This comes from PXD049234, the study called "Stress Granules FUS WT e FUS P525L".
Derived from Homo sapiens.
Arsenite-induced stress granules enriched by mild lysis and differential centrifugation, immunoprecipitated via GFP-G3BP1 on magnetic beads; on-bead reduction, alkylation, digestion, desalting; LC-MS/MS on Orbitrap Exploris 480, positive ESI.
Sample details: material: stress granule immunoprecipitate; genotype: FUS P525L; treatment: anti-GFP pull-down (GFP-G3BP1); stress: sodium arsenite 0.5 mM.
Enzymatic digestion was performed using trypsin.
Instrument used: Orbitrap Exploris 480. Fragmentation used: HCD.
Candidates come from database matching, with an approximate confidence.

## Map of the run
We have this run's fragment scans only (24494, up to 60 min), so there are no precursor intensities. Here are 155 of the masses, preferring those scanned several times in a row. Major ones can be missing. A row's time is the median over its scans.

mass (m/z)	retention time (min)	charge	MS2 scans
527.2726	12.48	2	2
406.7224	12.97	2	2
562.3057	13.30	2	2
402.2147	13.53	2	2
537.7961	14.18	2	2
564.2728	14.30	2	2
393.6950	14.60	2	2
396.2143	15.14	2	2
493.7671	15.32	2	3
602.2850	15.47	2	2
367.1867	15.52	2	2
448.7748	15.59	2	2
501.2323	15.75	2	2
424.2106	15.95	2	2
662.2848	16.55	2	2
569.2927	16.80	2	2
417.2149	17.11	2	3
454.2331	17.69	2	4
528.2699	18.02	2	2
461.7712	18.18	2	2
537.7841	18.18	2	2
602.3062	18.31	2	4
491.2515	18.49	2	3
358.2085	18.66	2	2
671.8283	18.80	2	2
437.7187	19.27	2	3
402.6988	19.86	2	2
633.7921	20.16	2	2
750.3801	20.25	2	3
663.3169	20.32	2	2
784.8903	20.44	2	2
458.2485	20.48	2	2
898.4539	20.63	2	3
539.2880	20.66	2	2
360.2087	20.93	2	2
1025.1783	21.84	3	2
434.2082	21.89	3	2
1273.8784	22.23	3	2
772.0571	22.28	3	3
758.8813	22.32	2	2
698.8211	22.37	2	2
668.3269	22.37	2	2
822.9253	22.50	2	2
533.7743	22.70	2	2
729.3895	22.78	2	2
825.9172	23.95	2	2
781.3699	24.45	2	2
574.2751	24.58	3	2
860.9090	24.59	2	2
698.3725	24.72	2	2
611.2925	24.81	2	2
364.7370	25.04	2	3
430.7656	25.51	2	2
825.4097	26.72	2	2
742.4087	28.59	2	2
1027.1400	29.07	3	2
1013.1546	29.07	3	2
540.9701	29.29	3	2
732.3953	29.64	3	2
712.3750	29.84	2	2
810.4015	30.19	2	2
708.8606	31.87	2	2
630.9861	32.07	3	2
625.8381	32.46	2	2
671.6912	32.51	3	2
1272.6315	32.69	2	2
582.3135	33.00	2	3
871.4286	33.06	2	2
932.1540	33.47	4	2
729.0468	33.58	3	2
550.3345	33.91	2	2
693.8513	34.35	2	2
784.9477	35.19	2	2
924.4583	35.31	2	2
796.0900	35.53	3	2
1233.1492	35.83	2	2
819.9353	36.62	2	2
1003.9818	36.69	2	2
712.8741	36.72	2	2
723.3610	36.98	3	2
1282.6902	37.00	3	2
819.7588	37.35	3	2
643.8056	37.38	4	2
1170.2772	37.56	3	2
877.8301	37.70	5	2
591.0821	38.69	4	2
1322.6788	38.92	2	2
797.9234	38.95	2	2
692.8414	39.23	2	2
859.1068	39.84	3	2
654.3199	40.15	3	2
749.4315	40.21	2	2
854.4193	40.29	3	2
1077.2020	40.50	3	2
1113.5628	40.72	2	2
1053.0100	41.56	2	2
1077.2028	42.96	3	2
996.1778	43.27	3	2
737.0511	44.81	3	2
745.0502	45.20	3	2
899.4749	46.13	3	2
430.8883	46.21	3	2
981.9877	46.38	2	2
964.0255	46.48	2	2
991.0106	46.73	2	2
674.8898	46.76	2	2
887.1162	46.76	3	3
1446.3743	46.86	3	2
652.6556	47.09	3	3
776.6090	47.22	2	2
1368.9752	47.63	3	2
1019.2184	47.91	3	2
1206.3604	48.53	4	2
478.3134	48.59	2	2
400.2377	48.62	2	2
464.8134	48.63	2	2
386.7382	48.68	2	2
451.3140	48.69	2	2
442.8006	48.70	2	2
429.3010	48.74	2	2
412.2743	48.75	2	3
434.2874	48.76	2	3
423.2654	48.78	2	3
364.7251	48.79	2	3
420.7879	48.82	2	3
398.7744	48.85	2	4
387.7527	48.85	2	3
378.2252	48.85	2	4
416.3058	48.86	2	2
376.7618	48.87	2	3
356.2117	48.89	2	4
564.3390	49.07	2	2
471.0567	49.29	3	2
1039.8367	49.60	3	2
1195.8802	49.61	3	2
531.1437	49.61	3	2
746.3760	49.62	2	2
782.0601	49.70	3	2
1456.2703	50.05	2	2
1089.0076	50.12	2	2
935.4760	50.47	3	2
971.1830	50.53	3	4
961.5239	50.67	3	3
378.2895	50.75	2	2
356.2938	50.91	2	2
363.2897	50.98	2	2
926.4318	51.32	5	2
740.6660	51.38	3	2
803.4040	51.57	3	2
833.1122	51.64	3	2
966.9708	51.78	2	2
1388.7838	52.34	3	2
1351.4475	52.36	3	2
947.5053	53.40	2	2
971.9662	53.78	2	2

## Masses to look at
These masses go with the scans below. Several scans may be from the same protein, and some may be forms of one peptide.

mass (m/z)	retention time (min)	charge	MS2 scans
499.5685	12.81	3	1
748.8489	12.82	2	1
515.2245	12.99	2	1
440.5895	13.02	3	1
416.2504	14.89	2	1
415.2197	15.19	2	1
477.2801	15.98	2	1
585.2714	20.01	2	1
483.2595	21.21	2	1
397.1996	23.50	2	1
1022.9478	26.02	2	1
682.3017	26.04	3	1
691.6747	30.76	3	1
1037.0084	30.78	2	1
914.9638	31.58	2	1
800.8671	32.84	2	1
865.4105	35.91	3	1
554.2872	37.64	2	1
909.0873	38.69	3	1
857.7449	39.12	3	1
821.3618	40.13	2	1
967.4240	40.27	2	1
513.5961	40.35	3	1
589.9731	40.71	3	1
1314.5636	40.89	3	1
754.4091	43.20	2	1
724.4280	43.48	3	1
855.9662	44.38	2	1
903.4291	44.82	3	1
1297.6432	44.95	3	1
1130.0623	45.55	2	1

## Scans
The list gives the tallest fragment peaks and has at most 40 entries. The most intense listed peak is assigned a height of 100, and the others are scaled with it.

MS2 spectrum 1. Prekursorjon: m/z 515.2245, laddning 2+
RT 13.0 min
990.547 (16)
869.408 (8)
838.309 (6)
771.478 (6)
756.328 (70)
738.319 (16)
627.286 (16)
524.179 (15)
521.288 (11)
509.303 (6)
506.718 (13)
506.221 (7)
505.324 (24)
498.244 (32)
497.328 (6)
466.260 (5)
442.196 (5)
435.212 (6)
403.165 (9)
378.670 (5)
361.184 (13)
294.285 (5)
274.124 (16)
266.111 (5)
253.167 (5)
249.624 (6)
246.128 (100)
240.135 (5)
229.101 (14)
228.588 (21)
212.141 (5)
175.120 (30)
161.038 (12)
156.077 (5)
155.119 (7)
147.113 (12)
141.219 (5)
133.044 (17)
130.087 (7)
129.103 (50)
Interpretation: C[+57.0215]IEEHADR [secure]
From: Unconventional myosin-Va (MYO5A, Q9Y4I1)
Peak annotations: 246.128 [a2]; 756.328 [y6]; 498.244 [y4]; 175.120 [y1]; 133.044 [a1]; 274.124 [b2]; 627.286 [y5]; 738.319 [y6-H2O]; 506.718 [precursor-NH3^2]; 361.184 [y3]; 403.165 [b3]; 869.408 [y7]; 506.221 [precursor-H2O^2]; 249.624 [y4^2]; 435.212 [y7^2]; 378.670 [y6^2]

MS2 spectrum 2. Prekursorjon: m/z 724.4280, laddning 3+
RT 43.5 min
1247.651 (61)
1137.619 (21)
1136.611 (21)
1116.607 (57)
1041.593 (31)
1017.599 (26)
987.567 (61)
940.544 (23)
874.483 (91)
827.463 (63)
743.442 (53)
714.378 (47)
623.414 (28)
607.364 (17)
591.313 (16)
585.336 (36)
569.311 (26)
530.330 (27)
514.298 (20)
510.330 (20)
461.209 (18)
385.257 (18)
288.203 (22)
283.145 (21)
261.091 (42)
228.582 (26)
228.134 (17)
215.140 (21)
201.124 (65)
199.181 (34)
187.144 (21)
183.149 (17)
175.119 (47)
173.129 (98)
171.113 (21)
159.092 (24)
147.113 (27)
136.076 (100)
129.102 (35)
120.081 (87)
Interpretation: IPVTVLPPEAITILEAEPIR [secure]
From: Meiotic recombination protein REC8 homolog (REC8, O95072)
Peak annotations: 827.463 [y7]; 714.378 [y6]; 175.119 [y1]; 585.336 [y5]; 1041.593 [y9]; 623.414 [b6]; 1017.599 [b10]; 940.544 [y8]; 288.203 [y2]; 510.330 [b5]; 514.298 [y4]; 385.257 [y3]; 183.149 [a2]

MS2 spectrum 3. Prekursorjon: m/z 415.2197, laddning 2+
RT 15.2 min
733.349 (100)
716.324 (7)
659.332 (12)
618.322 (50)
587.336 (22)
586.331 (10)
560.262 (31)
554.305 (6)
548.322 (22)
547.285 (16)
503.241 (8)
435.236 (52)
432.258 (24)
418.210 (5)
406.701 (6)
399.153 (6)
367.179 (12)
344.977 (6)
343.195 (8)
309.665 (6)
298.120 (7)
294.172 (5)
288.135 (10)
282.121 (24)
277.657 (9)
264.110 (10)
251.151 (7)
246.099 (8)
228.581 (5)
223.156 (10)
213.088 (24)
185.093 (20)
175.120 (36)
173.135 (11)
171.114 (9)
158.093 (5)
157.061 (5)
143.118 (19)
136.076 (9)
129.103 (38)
Interpretation: GSHIPYR [secure]
From: Kinesin-like protein KIF7 (KIF7, Q2M1P5) (or a close relative)
Peak annotations: 435.236 [y3]; 175.120 [y1]; 282.121 [b3]; 548.322 [y4]; 264.110 [b3-H2O]; 136.076 [imm. Y]; 343.195 [y5^2]; 158.093 [y1-NH3]; 418.210 [y3-NH3]

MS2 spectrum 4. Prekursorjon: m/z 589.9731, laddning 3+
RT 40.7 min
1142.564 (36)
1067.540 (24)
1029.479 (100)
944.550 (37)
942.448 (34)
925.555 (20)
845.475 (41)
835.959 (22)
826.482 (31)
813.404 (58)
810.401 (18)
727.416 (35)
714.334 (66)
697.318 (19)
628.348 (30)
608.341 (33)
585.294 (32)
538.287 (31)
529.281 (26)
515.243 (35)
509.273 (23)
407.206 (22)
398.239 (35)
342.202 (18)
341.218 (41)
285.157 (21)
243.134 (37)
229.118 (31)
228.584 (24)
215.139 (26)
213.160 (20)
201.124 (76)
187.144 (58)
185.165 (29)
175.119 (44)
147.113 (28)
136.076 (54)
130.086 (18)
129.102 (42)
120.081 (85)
Interpretation: QGVLEVLSEVEC[+57.0215]HLR [secure]
From: Nephrocystin-4 (NPHP4, O75161)
Peak annotations: 1029.479 [y8]; 201.124 [internal LS]; 714.334 [y5]; 813.404 [y6]; 175.119 [y1]; 243.134 [internal LE]; 1142.564 [y9]; 398.239 [b4]; 515.243 [y8^2]; 942.448 [y7]; 608.341 [b6-H2O]; 585.294 [y4]; 229.118 [internal EV]; 185.165 [internal VL-CO]; 215.139 [internal LE-CO]; 509.273 [b5-H2O]; 407.206 [y6^2]; 285.157 [b3]; 213.160 [internal VL]; 342.202 [internal VLE]
Probable co-eluting peptide: TPLEPPPIVVVVMGPPK [z=3] - 147.113 [y1]; 341.218 [y3]; 529.281 [y5]; 538.287 [b5]; 628.348 [y6]; 727.416 [y7]; 826.482 [y8]; 845.475 [b8]; 925.555 [y9]; 944.550 [b9]

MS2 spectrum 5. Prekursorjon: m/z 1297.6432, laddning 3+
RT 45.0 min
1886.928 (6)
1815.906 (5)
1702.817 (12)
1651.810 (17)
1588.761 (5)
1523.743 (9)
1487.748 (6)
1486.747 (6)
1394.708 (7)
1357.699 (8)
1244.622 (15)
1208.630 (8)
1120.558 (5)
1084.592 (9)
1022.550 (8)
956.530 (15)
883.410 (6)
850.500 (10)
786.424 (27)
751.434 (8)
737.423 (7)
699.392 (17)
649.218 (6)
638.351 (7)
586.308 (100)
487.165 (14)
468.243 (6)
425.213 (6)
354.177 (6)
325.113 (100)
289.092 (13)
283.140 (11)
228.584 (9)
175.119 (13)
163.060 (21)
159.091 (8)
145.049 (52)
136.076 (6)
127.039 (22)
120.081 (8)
Interpretation: IPELQGIVGDWWEQPGQAALSEELC[+57.0215]QGLSLPQWR [secure]
From: HAUS augmin-like complex subunit 5 (HAUS5, O94927)
Peak annotations: 586.308 [y4]; 786.424 [y6]; 699.392 [y5]; 1651.810 [b14]; 956.530 [y8]; 1244.622 [y10]; 175.119 [y1]; 1702.817 [y14]; 283.140 [internal QPG]; 850.500 [b8]; 1523.743 [b13]; 1084.592 [y9]; 1022.550 [b10]; 159.091 [imm. W]; 751.434 [b7]; 1208.630 [b11]; 1357.699 [y11]; 638.351 [b6]; 1394.708 [b12]; 354.177 [internal PGQA]; 1487.748 [y12 iso1]; 425.213 [internal PGQAA]; 468.243 [internal PELQ]; 1486.747 [y12]; 1886.928 [y16]; 1120.558 [y20^2]; 1815.906 [y15]

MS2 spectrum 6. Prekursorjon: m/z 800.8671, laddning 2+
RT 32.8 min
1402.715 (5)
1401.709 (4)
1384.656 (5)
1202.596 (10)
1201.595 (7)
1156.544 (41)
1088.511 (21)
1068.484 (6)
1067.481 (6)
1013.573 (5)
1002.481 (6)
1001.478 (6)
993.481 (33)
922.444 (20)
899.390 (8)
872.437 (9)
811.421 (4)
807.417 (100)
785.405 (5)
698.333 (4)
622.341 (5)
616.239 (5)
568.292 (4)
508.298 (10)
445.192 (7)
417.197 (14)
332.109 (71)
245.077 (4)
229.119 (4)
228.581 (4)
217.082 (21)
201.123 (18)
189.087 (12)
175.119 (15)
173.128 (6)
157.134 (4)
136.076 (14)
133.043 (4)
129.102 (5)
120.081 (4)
Interpretation: SEDIYADPAAYVMR [secure]
From: Pleckstrin homology domain-containing family A member 6 (PLEKHA6, Q9Y2H5)
Peak annotations: 807.417 [y7]; 332.109 [b3]; 1156.544 [y10]; 993.481 [y9]; 217.082 [b2]; 922.444 [y8]; 201.123 [internal DI-CO]; 175.119 [y1]; 136.076 [imm. Y]; 417.197 [a4]; 189.087 [a2]; 445.192 [b4]; 1384.656 [y12]; 245.077 [internal ED]; 229.119 [internal DI]; 568.292 [y4]
Probable co-eluting peptide: TPEQC[+57.0215]PSVVSLLSESYNPHVR [z=3] - 508.298 [y4]; 616.239 [b5]; 622.341 [y5]; 785.405 [y6]; 872.437 [y7]; 899.390 [b8]; 1001.478 [y8]; 1088.511 [y9]; 1201.595 [y10]; 1401.709 [y12]

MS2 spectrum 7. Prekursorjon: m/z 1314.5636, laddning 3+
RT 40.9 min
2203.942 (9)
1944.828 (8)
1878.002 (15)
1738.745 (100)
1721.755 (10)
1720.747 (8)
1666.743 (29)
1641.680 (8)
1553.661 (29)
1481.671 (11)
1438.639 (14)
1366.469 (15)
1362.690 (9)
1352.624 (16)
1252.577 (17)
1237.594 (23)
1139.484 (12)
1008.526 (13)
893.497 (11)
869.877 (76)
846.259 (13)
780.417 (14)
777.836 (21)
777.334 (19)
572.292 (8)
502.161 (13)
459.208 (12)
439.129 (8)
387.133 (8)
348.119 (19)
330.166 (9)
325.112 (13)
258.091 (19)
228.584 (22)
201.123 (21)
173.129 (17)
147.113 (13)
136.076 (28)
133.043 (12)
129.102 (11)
Interpretation: SLEELADEHDLGEDIYDC[+57.0215]VPC[+57.0215]EDGGDDIYEDIIK [secure]
From: Guanine nucleotide exchange factor VAV2 (VAV2, P52735)
Peak annotations: 1738.745 [y15]; 869.877 [y15^2]; 1553.661 [b14]; 1666.743 [b15]; 136.076 [imm. Y]; 1237.594 [y11]; 201.123 [b2]; 777.836 [b14^2 iso1]; 777.334 [b14^2]; 258.091 [internal PC[+57.0215]]; 1252.577 [b11]; 173.129 [a2]; 1352.624 [y12]; 780.417 [y6]; 1438.639 [b13]; 147.113 [y1]; 1008.526 [y8]; 502.161 [internal PC[+57.0215]ED]; 1139.484 [b10]; 133.043 [imm. C(cam)]; 459.208 [b4]; 129.102 [y1-H2O]; 893.497 [y7]; 1481.671 [y13]; 1721.755 [y15-H2O iso1]; 2203.942 [b19]; 330.166 [b3]; 1944.828 [b17]; 439.129 [internal YDC[+57.0215]]; 1720.747 [y15-H2O]; 387.133 [internal PC[+57.0215]E]; 572.292 [b5]

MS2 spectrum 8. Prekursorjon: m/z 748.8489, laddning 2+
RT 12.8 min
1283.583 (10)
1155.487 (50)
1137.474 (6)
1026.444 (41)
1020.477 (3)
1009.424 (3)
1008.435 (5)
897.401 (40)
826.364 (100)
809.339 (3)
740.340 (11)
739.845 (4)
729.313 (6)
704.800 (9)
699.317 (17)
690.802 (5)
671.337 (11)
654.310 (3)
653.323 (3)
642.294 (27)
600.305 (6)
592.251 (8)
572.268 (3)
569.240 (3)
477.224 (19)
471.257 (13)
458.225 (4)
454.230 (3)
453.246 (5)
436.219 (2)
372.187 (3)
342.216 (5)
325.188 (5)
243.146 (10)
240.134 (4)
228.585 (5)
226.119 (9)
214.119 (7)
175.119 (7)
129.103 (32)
Interpretation: VNKEEAPHDC[+57.0215]AAR [secure]
From: m7GpppN-mRNA hydrolase (DCP2, Q8IU60)
Peak annotations: 826.364 [y7]; 1155.487 [y10]; 1026.444 [y9]; 897.401 [y8]; 642.294 [y11^2]; 477.224 [y4]; 699.317 [y12^2]; 471.257 [b4]; 671.337 [b6]; 740.340 [precursor-NH3^2]; 1283.583 [y11]; 243.146 [internal NK]; 592.251 [y5]; 214.119 [b2]; 175.119 [y1]; 600.305 [b5]; 729.313 [y6]; 1137.474 [y10-H2O]; 453.246 [b4-H2O]; 325.188 [b3-NH3]; 1008.435 [y9-H2O]; 342.216 [b3]; 690.802 [y12-NH3^2]; 458.225 [internal KEEA]; 739.845 [precursor-H2O^2]; 809.339 [y7-NH3]; 1020.477 [b9]; 654.310 [b6-NH3]; 569.240 [y10-H2O^2]; 1009.424 [y9-NH3]; 454.230 [b4-NH3]; 372.187 [internal NKE]; 653.323 [b6-H2O]

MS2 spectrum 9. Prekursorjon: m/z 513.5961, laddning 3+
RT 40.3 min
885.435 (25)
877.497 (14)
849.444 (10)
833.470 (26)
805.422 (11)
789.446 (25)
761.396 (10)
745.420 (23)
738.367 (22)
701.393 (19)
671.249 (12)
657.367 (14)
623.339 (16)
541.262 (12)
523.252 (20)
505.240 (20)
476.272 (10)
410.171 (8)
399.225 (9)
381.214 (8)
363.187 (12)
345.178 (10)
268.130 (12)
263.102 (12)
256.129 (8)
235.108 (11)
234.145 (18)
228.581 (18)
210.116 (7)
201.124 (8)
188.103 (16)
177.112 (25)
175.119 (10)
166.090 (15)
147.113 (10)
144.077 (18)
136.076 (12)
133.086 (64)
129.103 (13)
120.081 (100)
Interpretation: PSAPSTLFDFLESK [secure]
From: Tudor domain-containing protein 3 (TDRD3, Q9H7E2)
Peak annotations: 120.081 [imm. F]; 885.435 [y7]; 738.367 [y6]; 523.252 [b6-H2O]; 234.145 [y2]; 623.339 [y5]; 129.103 [y1-H2O]; 363.187 [y3]; 541.262 [b6]; 147.113 [y1]; 476.272 [y4]; 345.178 [y3-H2O]; 399.225 [internal PSTL]; 256.129 [b3]; 410.171 [internal FDF]

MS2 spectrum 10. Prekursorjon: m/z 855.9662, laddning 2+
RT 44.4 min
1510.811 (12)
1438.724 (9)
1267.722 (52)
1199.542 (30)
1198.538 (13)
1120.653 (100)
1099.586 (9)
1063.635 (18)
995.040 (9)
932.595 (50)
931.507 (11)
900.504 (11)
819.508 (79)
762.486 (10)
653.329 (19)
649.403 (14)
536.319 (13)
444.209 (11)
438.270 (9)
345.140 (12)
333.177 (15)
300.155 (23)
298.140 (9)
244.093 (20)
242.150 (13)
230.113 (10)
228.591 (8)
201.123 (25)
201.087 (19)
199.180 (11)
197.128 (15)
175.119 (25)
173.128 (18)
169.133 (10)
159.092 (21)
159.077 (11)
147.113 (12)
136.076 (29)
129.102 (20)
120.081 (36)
Interpretation: VTDQFGMIGLLTFIR [secure]
From: CCR4-NOT transcription complex subunit 2 (CNOT2, Q9NZN8)
Peak annotations: 1120.653 [y10]; 819.508 [y7]; 1267.722 [y11]; 932.595 [y8]; 120.081 [imm. F]; 175.119 [y1]; 201.123 [b2]; 244.093 [internal DQ]; 1063.635 [y9]; 173.128 [a2]; 649.403 [y5]; 536.319 [y4]; 345.140 [internal TDQ]; 1510.811 [y13]; 444.209 [b4]; 762.486 [y6]; 298.140 [b3-H2O]

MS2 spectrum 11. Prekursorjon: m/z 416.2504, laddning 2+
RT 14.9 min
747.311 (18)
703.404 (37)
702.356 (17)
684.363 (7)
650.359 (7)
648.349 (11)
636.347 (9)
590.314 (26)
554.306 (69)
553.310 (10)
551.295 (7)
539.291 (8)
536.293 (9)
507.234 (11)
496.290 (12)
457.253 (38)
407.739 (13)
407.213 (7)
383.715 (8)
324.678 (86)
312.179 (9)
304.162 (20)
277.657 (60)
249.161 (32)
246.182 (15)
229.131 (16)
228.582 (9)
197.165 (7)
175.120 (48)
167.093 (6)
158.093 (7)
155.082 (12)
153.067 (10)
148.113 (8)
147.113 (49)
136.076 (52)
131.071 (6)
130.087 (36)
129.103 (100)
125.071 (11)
Interpretation: KLNESLK [probable]
From: Protein CIP2A (CIP2A, Q8TCG1)
Peak annotations: 129.103 [y1-H2O]; 147.113 [y1]; 703.404 [y6]; 130.087 [y1-NH3]; 590.314 [y5]; 407.739 [precursor-NH3^2]

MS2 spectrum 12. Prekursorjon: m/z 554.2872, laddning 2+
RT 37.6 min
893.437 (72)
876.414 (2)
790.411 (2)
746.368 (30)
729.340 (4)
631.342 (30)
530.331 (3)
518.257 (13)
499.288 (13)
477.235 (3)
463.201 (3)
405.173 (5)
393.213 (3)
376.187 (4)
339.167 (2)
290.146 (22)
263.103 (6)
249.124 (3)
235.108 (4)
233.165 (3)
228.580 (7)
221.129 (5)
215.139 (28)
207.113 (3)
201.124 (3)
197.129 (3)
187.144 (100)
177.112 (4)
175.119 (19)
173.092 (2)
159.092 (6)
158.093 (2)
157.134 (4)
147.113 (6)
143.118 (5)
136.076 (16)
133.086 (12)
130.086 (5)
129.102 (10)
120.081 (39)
Interpretation: TLFDILDDR [secure]
From: Suppressor APC domain-containing protein 2 (SAPCD2, Q86UD0)
Peak annotations: 187.144 [a2]; 893.437 [y7]; 120.081 [imm. F]; 746.368 [y6]; 631.342 [y5]; 215.139 [b2]; 290.146 [y2]; 175.119 [y1]; 518.257 [y4]; 263.103 [internal FD]; 405.173 [y3]; 729.340 [y6-NH3]; 235.108 [internal FD-CO]; 376.187 [internal LFD]; 197.129 [b2-H2O]; 477.235 [b4]; 158.093 [y1-NH3]; 876.414 [y7-NH3]

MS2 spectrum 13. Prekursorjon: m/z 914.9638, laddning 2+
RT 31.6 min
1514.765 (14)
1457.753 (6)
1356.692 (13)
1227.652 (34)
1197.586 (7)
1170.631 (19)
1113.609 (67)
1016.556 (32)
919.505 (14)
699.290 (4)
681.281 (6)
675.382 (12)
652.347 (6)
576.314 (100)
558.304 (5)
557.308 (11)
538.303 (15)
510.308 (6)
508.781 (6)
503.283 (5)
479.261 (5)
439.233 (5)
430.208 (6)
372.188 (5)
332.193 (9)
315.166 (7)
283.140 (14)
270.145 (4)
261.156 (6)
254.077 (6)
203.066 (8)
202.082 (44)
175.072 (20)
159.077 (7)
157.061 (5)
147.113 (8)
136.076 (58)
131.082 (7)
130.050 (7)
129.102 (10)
Interpretation: SNIGTEGGPPPFVPFGQK [secure]
From: Tudor domain-containing protein 3 (TDRD3, Q9H7E2)
Peak annotations: 576.314 [y5]; 1113.609 [y10]; 202.082 [b2]; 1227.652 [y12]; 1016.556 [y9]; 1170.631 [y11]; 538.303 [internal PPPFV]; 1514.765 [y15]; 919.505 [y8]; 1356.692 [y13]; 675.382 [y6]; 557.308 [y10^2]; 129.102 [y1-H2O]; 332.193 [y3]; 147.113 [y1]; 315.166 [b3]; 131.082 [internal GT-CO]; 159.077 [internal GT]; 508.781 [y9^2]; 1457.753 [y14]; 430.208 [internal PFGQ]; 372.188 [b4]; 479.261 [y4]; 439.233 [internal PPPF]; 699.290 [b8-NH3]

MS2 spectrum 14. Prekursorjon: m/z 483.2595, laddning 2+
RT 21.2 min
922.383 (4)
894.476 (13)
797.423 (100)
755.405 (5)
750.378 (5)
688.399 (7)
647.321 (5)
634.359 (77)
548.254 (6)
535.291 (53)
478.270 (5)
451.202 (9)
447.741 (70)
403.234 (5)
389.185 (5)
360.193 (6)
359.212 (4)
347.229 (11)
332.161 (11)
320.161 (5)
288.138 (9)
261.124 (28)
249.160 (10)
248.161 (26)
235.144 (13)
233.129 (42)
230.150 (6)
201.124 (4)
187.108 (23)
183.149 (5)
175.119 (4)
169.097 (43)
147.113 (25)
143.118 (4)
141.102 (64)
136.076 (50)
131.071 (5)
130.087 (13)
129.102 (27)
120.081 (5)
Interpretation: APYVGMVTK [secure]
From: CCR4-NOT transcription complex subunit 2 (CNOT2, Q9NZN8)
Peak annotations: 797.423 [y7]; 634.359 [y6]; 447.741 [y8^2]; 141.102 [a2]; 535.291 [y5]; 136.076 [imm. Y]; 169.097 [b2]; 233.129 [internal PY-CO]; 261.124 [internal PY]; 129.102 [y1-H2O]; 248.161 [y2]; 147.113 [y1]; 894.476 [y8]; 130.087 [y1-NH3]; 347.229 [y3]; 332.161 [b3]; 288.138 [internal VGM]; 451.202 [internal YVGM]; 230.150 [y2-H2O]; 360.193 [internal PYV]; 548.254 [internal PYVGM]; 647.321 [internal PYVGMV]; 320.161 [internal YVG]; 389.185 [internal GMVT]; 478.270 [y4]; 201.124 [internal VT]

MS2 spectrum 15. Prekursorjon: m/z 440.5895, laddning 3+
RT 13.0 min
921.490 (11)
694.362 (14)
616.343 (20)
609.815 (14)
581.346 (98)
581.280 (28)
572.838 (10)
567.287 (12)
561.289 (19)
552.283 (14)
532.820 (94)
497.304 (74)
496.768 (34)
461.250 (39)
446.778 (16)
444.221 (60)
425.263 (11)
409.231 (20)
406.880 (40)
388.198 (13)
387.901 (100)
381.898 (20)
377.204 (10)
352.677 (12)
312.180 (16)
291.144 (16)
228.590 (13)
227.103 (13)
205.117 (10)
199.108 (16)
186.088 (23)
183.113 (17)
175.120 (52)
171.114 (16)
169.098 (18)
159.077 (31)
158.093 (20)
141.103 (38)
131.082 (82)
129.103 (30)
Interpretation: unknown

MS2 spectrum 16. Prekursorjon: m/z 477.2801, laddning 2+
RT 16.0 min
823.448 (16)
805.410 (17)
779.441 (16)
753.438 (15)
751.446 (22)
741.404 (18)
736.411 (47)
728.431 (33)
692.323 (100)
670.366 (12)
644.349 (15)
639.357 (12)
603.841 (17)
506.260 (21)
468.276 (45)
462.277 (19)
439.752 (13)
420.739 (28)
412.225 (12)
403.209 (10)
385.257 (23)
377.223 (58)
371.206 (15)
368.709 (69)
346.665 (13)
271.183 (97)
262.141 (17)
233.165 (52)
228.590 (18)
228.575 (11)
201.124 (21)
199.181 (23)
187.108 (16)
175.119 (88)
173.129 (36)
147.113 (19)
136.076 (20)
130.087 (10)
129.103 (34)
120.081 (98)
Interpretation: LSPDRPIR [secure]
From: Polypeptide N-acetylgalactosaminyltransferase 16 (GALNT16, Q8N428)
Peak annotations: 271.183 [y4^2]; 175.119 [y1]; 368.709 [y6-NH3^2]; 377.223 [y6^2]; 736.411 [y6-NH3]; 468.276 [precursor-H2O^2]; 173.129 [a2]; 420.739 [y7^2]; 385.257 [y3]; 751.446 [a7]; 201.124 [b2]; 779.441 [b7]; 823.448 [y7-NH3]; 753.438 [y6]; 412.225 [y7-NH3^2]; 639.357 [y5-NH3]

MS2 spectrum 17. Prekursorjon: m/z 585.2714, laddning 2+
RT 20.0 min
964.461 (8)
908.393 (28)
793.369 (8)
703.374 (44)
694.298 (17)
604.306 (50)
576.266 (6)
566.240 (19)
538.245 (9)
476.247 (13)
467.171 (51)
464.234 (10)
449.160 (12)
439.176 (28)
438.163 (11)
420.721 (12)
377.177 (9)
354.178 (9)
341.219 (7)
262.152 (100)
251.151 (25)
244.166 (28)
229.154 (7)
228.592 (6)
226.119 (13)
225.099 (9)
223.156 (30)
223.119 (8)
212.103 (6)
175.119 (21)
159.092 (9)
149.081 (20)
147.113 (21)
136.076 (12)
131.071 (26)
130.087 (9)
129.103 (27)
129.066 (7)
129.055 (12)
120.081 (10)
Interpretation: C[+39.9949]VSHVQVDSR [favoured]
From: Tudor domain-containing protein 3 (TDRD3, Q9H7E2), if the peptide is right
Peak annotations: 262.152 [y2]; 467.171 [b4]; 604.306 [y5]; 703.374 [y6]; 439.176 [a4]; 908.393 [b8]; 175.119 [y1]; 566.240 [b5]; 694.298 [b6]; 476.247 [y4]; 449.160 [b4-H2O]; 420.721 [y7^2]; 464.234 [y8^2]; 377.177 [y3]; 538.245 [a5]; 225.099 [internal SH]; 793.369 [b7]; 576.266 [precursor-H2O^2]

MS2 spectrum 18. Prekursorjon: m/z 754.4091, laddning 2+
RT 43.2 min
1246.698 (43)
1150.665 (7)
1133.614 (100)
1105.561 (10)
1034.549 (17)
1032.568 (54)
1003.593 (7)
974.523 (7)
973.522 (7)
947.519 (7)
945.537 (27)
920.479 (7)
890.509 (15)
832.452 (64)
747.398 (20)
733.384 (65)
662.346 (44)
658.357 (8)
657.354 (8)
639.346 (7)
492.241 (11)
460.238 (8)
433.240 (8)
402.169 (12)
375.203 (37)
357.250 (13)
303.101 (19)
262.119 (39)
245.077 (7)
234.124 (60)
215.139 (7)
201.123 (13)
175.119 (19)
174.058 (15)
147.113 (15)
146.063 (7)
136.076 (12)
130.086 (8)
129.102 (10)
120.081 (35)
Interpretation: NFLTSLVAGLSTER [secure]
From: E3 ubiquitin-protein ligase listerin (LTN1, O94822)
Peak annotations: 1133.614 [y11]; 733.384 [y7]; 832.452 [y8]; 234.124 [a2]; 1032.568 [y10]; 662.346 [y6]; 1246.698 [y12]; 262.119 [b2]; 375.203 [b3]; 120.081 [imm. F]; 945.537 [y9]; 175.119 [y1]; 201.123 [internal SL]; 492.241 [y4]; 658.357 [b6-H2O]; 215.139 [internal LT]

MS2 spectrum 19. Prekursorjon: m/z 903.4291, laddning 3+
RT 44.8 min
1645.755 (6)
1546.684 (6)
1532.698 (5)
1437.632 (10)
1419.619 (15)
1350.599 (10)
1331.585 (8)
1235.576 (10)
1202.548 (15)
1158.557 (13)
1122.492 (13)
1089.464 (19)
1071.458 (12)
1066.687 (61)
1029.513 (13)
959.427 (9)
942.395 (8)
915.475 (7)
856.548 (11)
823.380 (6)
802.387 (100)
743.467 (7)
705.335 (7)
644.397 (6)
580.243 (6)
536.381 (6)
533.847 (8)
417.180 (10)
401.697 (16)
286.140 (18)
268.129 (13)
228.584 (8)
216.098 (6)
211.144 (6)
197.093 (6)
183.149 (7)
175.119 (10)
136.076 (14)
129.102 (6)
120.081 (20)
Interpretation: [+42.0106]-ATAMYLEHYLDSIENLPC[+57.0215]ELQR [secure]
From: Inhibitor of growth protein 5 (ING5, Q8WYH8)
Peak annotations: 802.387 [y6]; 286.140 [b3]; 401.697 [y6^2]; 1419.619 [b12-H2O]; 136.076 [imm. Y]; 1029.513 [y8]; 268.129 [b3-H2O]; 1122.492 [b9]; 1158.557 [y9]; 1350.599 [b11]; 1437.632 [b12]; 417.180 [b4]; 1235.576 [b10]; 175.119 [y1]; 959.427 [b8]; 705.335 [y5]; 915.475 [y7]; 183.149 [internal LP-CO]; 580.243 [b5]; 211.144 [internal LP]; 197.093 [b2-H2O]; 1532.698 [b13-H2O]

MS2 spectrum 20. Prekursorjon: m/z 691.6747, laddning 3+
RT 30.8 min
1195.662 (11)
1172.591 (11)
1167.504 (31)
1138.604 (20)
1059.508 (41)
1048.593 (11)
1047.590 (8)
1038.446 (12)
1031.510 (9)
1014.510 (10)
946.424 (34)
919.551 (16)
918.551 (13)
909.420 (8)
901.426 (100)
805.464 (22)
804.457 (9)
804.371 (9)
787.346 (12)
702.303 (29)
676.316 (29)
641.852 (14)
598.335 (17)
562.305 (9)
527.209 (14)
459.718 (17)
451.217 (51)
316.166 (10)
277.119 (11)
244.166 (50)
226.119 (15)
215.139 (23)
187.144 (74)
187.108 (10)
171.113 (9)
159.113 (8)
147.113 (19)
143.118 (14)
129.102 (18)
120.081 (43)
Interpretation: AVFSHC[+57.0215]PFLLPQGEDVEK [probable]
From: m7GpppN-mRNA hydrolase (DCP2, Q8IU60)
Peak annotations: 901.426 [y8]; 451.217 [y8^2]; 120.081 [imm. F]; 1059.508 [b9]; 946.424 [b8]; 702.303 [b6]; 676.316 [y6]; 147.113 [y1]; 129.102 [y1-H2O]; 226.119 [internal PQ]; 143.118 [a2]; 527.209 [internal PQGED]; 787.346 [y7-NH3]; 1172.591 [b10]; 1014.510 [y9]; 1031.510 [a9]; 171.113 [b2]; 804.371 [y7]

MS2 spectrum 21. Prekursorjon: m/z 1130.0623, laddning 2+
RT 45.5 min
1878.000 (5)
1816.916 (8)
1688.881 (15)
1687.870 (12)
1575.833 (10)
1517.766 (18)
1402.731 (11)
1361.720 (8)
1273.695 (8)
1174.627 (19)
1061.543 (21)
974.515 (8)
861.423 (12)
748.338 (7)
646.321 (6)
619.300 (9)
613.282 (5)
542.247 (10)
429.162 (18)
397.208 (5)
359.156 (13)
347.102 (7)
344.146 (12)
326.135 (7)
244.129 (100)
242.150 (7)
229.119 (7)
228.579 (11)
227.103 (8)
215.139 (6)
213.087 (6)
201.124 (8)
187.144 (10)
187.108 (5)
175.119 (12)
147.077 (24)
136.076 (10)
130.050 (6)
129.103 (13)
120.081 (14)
Interpretation: EVDVEGLDEVLSLLEMGNAAR [secure]
From: Kinesin-like protein KIF7 (KIF7, Q2M1P5)
Peak annotations: 1061.543 [y10]; 1174.627 [y11]; 1517.766 [y14]; 1688.881 [y16 iso1]; 861.423 [y8]; 1687.870 [y16]; 175.119 [y1]; 344.146 [b3]; 1402.731 [y13]; 619.300 [y6]; 1273.695 [y12]; 201.124 [a2]; 974.515 [y9]; 1816.916 [y17]; 748.338 [y7]; 229.119 [b2]; 326.135 [b3-H2O]

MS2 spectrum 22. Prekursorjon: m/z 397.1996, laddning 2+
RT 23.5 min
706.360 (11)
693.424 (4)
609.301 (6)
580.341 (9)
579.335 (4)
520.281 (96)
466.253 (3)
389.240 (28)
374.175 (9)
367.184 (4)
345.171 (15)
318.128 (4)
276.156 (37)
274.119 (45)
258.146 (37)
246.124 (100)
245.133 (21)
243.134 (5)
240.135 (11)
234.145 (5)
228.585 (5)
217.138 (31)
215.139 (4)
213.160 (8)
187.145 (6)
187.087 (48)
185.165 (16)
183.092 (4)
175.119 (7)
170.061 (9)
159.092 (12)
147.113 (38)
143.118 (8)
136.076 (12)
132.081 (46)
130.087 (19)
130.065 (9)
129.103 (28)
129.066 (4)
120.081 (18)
Interpretation: STESELK [favoured]; else STESLEK [outside chance]
The order of two neighbouring residues is in doubt.
From: DNA repair protein RAD50 (RAD50, Q92878), if the peptide is right
Peak annotations, taking the likeliest candidate: 147.113 [y1]; 129.103 [y1-H2O]; 389.240 [y3]; 130.087 [y1-NH3]; 345.171 [y6-NH3^2]; 706.360 [y6]; 318.128 [b3]

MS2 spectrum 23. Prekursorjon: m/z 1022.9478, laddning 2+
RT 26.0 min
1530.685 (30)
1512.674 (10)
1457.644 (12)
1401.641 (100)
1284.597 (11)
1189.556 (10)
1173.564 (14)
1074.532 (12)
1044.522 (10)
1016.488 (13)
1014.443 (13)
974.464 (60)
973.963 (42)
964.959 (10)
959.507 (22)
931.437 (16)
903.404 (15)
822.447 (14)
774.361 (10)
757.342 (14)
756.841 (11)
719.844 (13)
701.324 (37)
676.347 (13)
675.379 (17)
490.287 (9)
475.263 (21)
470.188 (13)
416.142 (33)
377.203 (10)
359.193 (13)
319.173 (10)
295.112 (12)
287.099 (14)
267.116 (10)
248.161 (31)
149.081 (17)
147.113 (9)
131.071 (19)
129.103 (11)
Interpretation: DGNEVEPDDDHFSIGVGSR [secure]
From: RISC-loading complex subunit TARBP2 (TARBP2, Q15633)
Peak annotations: 1401.641 [y13]; 701.324 [y13^2]; 416.142 [b4]; 1530.685 [y14]; 959.507 [y9]; 475.263 [y5]; 675.379 [y7]; 757.342 [y14-H2O^2 iso1]; 287.099 [b3]; 822.447 [y8]; 1074.532 [y10]; 756.841 [y14-H2O^2]; 319.173 [y3]; 1512.674 [y14-H2O]; 1189.556 [y11]

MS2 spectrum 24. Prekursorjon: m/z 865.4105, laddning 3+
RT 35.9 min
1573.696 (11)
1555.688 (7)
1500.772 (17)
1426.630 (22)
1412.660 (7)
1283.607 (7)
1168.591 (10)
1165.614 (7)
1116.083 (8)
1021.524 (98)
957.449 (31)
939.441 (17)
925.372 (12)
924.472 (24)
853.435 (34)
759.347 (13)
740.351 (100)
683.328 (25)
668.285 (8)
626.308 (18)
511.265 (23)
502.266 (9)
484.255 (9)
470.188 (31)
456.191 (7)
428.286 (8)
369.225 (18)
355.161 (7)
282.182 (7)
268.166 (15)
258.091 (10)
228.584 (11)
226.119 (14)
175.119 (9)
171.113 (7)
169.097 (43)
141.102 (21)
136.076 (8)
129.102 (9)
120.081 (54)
Interpretation: PLGSFPC[+57.0215]PTPQEDFPALGGPC[+57.0215]PPR [secure]
From: E3 ubiquitin-protein ligase ZNF598 (ZNF598, Q86UK7)
Peak annotations: 740.351 [y7]; 1021.524 [y10]; 120.081 [imm. F]; 169.097 [internal PA]; 853.435 [y8]; 957.449 [b9]; 470.188 [internal PQED]; 683.328 [y6]; 924.472 [y9]; 511.265 [y10^2]; 1426.630 [b13]; 141.102 [internal PA-CO]; 626.308 [y5]; 369.225 [y3]; 939.441 [b9-H2O]; 268.166 [b3]; 226.119 [internal PQ]; 759.347 [b7]; 1573.696 [b14]; 1168.591 [y11]; 258.091 [internal PC[+57.0215]]; 502.266 [b5]; 484.255 [b5-H2O]; 175.119 [y1]; 668.285 [internal PTPQED]; 1412.660 [y13]; 282.182 [internal PAL]; 355.161 [internal PQE]; 456.191 [internal PC[+57.0215]PT]; 1555.688 [b14-H2O]; 171.113 [internal LG]

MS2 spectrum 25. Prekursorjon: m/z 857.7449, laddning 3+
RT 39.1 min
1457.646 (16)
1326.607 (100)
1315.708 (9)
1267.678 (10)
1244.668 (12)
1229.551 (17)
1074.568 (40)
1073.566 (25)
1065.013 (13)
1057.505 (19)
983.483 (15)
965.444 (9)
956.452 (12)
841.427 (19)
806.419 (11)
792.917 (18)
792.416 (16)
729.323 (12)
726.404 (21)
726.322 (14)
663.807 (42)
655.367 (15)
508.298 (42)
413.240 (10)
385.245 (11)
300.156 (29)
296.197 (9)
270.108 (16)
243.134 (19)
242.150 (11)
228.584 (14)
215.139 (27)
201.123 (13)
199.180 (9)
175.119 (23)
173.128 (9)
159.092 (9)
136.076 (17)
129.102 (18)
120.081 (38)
Interpretation: LEGLLC[+57.0215]DVTLMPGDTDDAFPVHR [secure]
From: Kelch-like protein 13 (KLHL13, Q9P2N7)
Peak annotations: 1326.607 [y12]; 663.807 [y12^2]; 508.298 [y4]; 120.081 [imm. F]; 300.156 [b3]; 215.139 [a2]; 175.119 [y1]; 726.404 [y6]; 243.134 [b2]; 1057.505 [y9]; 841.427 [y7]; 1229.551 [y11]; 1457.646 [y13]; 270.108 [internal PGD]; 983.483 [b9-H2O]; 655.367 [y5]; 201.123 [internal VT]; 729.323 [y13^2]; 956.452 [y8]; 385.245 [a4]; 413.240 [b4]; 173.128 [internal VT-CO]

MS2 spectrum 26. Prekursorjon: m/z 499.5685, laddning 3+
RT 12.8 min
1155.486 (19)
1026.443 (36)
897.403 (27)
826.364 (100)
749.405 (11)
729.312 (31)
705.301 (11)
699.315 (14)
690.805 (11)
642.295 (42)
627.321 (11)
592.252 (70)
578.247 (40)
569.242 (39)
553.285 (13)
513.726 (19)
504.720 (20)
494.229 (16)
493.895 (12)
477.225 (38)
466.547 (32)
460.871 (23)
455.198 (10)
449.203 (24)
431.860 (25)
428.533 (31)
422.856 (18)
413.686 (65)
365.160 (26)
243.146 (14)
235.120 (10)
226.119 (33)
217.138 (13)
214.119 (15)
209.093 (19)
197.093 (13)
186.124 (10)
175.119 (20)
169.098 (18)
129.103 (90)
Same neutral mass as scan 8, in a different charge state and at about the same time. Recurring here: scan 8's y5, y6, y7, y8, y9, y10, y11^2 and y12^2.
Interpretation: VNKEEAPHDC[+57.0215]AAR [secure]
From: m7GpppN-mRNA hydrolase (DCP2, Q8IU60)
Peak annotations: 826.364 [y7]; 592.252 [y5]; 413.686 [y7^2]; 642.295 [y11^2]; 578.247 [y10^2]; 569.242 [y10-H2O^2]; 477.225 [y4]; 1026.443 [y9]; 466.547 [y12^3]; 428.533 [y11^3]; 729.312 [y6]; 897.403 [y8]; 365.160 [y6^2]; 449.203 [y8^2]; 175.119 [y1]; 504.720 [y9-H2O^2]; 513.726 [y9^2]; 1155.486 [y10]; 169.098 [internal AP]; 494.229 [precursor-NH3^3 iso1]; 214.119 [b2]; 699.315 [y12^2]; 243.146 [internal NK]; 197.093 [b2-NH3]; 493.895 [precursor-NH3^3]; 690.805 [y12-NH3^2]; 186.124 [a2]; 235.120 [internal PH]

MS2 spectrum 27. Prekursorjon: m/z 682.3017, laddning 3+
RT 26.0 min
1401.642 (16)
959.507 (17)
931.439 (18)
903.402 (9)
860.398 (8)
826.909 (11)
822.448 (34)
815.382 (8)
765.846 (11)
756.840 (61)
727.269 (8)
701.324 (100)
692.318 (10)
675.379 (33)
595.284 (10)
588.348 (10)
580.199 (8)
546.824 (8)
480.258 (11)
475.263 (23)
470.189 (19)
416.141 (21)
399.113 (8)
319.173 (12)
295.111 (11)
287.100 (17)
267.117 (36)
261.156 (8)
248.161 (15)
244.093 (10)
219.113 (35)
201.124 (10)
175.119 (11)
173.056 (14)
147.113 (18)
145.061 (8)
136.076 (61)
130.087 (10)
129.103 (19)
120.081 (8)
Same neutral mass as scan 23, in a different charge state and at about the same time. Shared peaks include that scan's b4, y3, y5, y7, y8, y9, y13 and y13^2.
Interpretation: DGNEVEPDDDHFSIGVGSR [secure]
From: RISC-loading complex subunit TARBP2 (TARBP2, Q15633)
Peak annotations: 701.324 [y13^2]; 756.840 [y14-H2O^2]; 822.448 [y8]; 675.379 [y7]; 475.263 [y5]; 416.141 [b4]; 287.100 [b3]; 959.507 [y9]; 1401.642 [y13]; 173.056 [b2]; 319.173 [y3]; 175.119 [y1]; 765.846 [y14^2]; 480.258 [y9^2]; 588.348 [y6]; 244.093 [internal NE]; 595.284 [y11^2]; 201.124 [internal SI]; 692.318 [y13-H2O^2]; 815.382 [y15^2]; 120.081 [imm. F]; 145.061 [a2]; 399.113 [b4-NH3]; 727.269 [internal PDDDHF]; 580.199 [internal PDDDH]

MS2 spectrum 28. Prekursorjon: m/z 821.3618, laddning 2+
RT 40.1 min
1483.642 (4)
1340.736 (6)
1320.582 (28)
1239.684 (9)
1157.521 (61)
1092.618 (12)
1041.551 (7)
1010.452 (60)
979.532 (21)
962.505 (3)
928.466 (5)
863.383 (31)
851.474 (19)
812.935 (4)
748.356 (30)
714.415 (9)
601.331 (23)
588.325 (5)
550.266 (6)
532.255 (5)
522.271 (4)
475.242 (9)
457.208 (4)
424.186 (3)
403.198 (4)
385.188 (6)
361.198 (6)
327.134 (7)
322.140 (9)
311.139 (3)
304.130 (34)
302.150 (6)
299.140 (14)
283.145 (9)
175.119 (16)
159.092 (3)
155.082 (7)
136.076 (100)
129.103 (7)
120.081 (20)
Interpretation: GTYYFFDC[+57.0215]LNWR [secure]
From: CCR4-NOT transcription complex subunit 2 (CNOT2, Q9NZN8)
Peak annotations: 136.076 [imm. Y]; 1157.521 [y8]; 1010.452 [y7]; 304.130 [b3-H2O]; 863.383 [y6]; 748.356 [y5]; 1320.582 [y9]; 120.081 [imm. F]; 175.119 [y1]; 299.140 [internal YY-CO]; 475.242 [y3]; 283.145 [internal YF-CO]; 322.140 [b3]; 327.134 [internal YY]; 361.198 [y2]; 588.325 [y4]; 1483.642 [y10]; 311.139 [internal YF]; 159.092 [imm. W]

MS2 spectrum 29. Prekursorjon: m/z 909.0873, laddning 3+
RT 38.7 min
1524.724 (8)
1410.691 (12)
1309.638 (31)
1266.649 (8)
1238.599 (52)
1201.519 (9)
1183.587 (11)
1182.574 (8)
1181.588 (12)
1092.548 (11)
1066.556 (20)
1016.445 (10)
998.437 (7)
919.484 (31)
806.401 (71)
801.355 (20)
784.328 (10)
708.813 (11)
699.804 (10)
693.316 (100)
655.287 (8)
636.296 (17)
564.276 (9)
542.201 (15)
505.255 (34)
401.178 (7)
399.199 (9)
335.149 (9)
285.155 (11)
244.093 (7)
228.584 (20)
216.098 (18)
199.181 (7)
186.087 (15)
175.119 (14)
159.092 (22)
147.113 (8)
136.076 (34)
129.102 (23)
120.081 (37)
Interpretation: QGVNC[+57.0215]LESQGQNTAGDFLLGMGIC[+57.0215]R [secure]
From: Polypeptide N-acetylgalactosaminyltransferase 16 (GALNT16, Q8N428)
Peak annotations: 693.316 [y6]; 806.401 [y7]; 1238.599 [y11]; 120.081 [imm. F]; 505.255 [y4]; 1309.638 [y12]; 919.484 [y8]; 1066.556 [y9]; 801.355 [b7]; 216.098 [internal SQ]; 636.296 [y5]; 542.201 [b5-NH3]; 186.087 [b2]; 175.119 [y1]; 1181.588 [y10]; 1410.691 [y13]; 285.155 [b3]; 784.328 [b7-NH3]; 1016.445 [b9]; 399.199 [b4]; 335.149 [y2]; 1201.519 [b11]; 1524.724 [y14]; 655.287 [b6-NH3]; 998.437 [b9-H2O]; 244.093 [internal AGD]; 401.178 [internal SQGQ]

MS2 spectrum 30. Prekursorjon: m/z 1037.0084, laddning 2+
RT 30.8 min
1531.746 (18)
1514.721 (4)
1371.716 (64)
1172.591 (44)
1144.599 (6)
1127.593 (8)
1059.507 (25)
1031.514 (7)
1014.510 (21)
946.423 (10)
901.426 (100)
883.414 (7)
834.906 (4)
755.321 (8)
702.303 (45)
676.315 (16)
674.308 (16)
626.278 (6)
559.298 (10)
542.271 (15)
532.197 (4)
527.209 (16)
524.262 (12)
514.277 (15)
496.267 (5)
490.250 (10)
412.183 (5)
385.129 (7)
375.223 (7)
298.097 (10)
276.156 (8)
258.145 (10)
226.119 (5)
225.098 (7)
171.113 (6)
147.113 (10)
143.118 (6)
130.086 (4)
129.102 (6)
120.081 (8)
The same neutral mass as scan 20, at another charge and at about the same time. Recurring here: that scan's b6, b8, b9, b10, y1, y6, y8 and y9.
Interpretation: AVFSHC[+57.0215]PFLLPQGEDVEK [secure]
From: m7GpppN-mRNA hydrolase (DCP2, Q8IU60)
Peak annotations: 901.426 [y8]; 1371.716 [y12]; 702.303 [b6]; 1172.591 [b10]; 1059.507 [b9]; 1014.510 [y9]; 1531.746 [y13]; 674.308 [a6]; 676.315 [y6]; 527.209 [internal PQGED]; 514.277 [a5]; 542.271 [b5]; 524.262 [b5-H2O]; 147.113 [y1]; 490.250 [y4]; 298.097 [internal HC[+57.0215]]; 258.145 [y2-H2O]; 946.423 [b8]; 120.081 [imm. F]; 276.156 [y2]; 1127.593 [y10]; 883.414 [y8-H2O]; 375.223 [y3]; 225.098 [internal SH]; 1031.514 [a9]; 385.129 [internal SHC[+57.0215]]; 1144.599 [a10]; 626.278 [internal PQGEDV]; 143.118 [a2]; 129.102 [y1-H2O]; 171.113 [b2]; 226.119 [internal PQ]; 412.183 [internal PQGE]; 130.086 [y1-NH3]; 532.197 [internal FSHC[+57.0215]]; 1514.721 [y13-NH3]; 834.906 [y14^2]

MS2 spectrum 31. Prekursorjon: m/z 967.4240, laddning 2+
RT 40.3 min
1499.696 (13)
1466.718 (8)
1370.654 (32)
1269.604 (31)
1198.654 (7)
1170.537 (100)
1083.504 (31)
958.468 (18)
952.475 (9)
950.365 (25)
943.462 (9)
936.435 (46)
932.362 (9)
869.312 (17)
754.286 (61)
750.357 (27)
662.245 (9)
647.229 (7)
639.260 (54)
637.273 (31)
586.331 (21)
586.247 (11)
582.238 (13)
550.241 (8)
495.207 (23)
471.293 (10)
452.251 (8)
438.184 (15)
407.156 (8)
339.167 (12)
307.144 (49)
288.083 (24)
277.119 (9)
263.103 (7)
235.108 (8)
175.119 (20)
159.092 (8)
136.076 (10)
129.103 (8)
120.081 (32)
Interpretation: GDDFETVSFWLSNTC[+57.0215]R [secure]
From: Unconventional myosin-Va (MYO5A, Q9Y4I1)
Peak annotations: 1170.537 [y9]; 936.435 [y7]; 1370.654 [y11]; 120.081 [imm. F]; 1083.504 [y8]; 1269.604 [y10]; 637.273 [y5]; 750.357 [y6]; 288.083 [b3]; 175.119 [y1]; 1499.696 [y12]; 277.119 [internal FE]; 550.241 [y4]; 159.092 [imm. W]; 235.108 [internal SF]; 647.229 [b6-H2O]; 263.103 [internal DF]

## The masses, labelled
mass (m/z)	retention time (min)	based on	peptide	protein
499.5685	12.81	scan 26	VNKEEAPHDC[+57.0215]AAR	DCP2
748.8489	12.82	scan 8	VNKEEAPHDC[+57.0215]AAR	DCP2
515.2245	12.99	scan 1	C[+57.0215]IEEHADR	MYO5A
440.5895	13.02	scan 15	unlabelled	-
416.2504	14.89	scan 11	KLNESLK	CIP2A
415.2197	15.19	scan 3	GSHIPYR	KIF7 (or a close relative)
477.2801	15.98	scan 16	LSPDRPIR	GALNT16
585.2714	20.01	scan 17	C[+39.9949]VSHVQVDSR (uncertain)	TDRD3, if the peptide is right
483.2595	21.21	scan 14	APYVGMVTK	CNOT2
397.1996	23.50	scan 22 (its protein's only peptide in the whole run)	STESELK (uncertain)	RAD50, if the peptide is right (rests on one peptide)
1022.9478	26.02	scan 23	DGNEVEPDDDHFSIGVGSR	TARBP2
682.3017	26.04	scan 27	DGNEVEPDDDHFSIGVGSR	TARBP2
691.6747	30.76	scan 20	AVFSHC[+57.0215]PFLLPQGEDVEK	DCP2
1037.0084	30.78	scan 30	AVFSHC[+57.0215]PFLLPQGEDVEK	DCP2
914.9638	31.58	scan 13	SNIGTEGGPPPFVPFGQK	TDRD3
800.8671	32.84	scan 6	SEDIYADPAAYVMR	PLEKHA6
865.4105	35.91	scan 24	PLGSFPC[+57.0215]PTPQEDFPALGGPC[+57.0215]PPR	ZNF598
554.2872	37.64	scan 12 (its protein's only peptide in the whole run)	TLFDILDDR	SAPCD2 (rests on one peptide)
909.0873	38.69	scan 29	QGVNC[+57.0215]LESQGQNTAGDFLLGMGIC[+57.0215]R	GALNT16
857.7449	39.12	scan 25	LEGLLC[+57.0215]DVTLMPGDTDDAFPVHR	KLHL13
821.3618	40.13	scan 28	GTYYFFDC[+57.0215]LNWR	CNOT2
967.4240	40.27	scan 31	GDDFETVSFWLSNTC[+57.0215]R	MYO5A
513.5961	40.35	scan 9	PSAPSTLFDFLESK	TDRD3
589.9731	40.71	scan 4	QGVLEVLSEVEC[+57.0215]HLR	NPHP4
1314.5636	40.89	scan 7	SLEELADEHDLGEDIYDC[+57.0215]VPC[+57.0215]EDGGDDIYEDIIK	VAV2
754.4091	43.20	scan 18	NFLTSLVAGLSTER	LTN1
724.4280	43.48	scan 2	IPVTVLPPEAITILEAEPIR	REC8
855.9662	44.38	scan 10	VTDQFGMIGLLTFIR	CNOT2
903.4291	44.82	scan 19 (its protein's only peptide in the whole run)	[+42.0106]-ATAMYLEHYLDSIENLPC[+57.0215]ELQR	ING5 (rests on one peptide)
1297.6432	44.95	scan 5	IPELQGIVGDWWEQPGQAALSEELC[+57.0215]QGLSLPQWR	HAUS5
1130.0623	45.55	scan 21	EVDVEGLDEVLSLLEMGNAAR	KIF7

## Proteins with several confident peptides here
- Scans 1 and 31: 2 peptides of Unconventional myosin-Va (MYO5A, Q9Y4I1). These scans cover residues 1008-1015 and 1548-1563 of its 1855 residues.
- Scans 3 and 21: 2 peptides of Kinesin-like protein KIF7 (KIF7, Q2M1P5). These scans cover residues 183-203 and 296-302 of its 1343 residues. 1 of the peptides could also come from a close relative.
- Scans 8, 20, 26 and 30: 2 peptides of m7GpppN-mRNA hydrolase (DCP2, Q8IU60). These scans cover residues 68-85 and 131-143 of its 420 residues.
- Scans 9 and 13: 2 peptides of Tudor domain-containing protein 3 (TDRD3, Q9H7E2). These scans cover residues 80-97 and 267-280 of its 651 residues. Scan 17 may belong here too.
- Scans 10, 14 and 28: 3 peptides of CCR4-NOT transcription complex subunit 2 (CNOT2, Q9NZN8). These scans cover residues 256-264, 351-365 and 497-508 of its 540 residues.
- Scans 16 and 29: 2 peptides of Polypeptide N-acetylgalactosaminyltransferase 16 (GALNT16, Q8N428). These scans cover residues 99-106 and 437-461 of its 558 residues.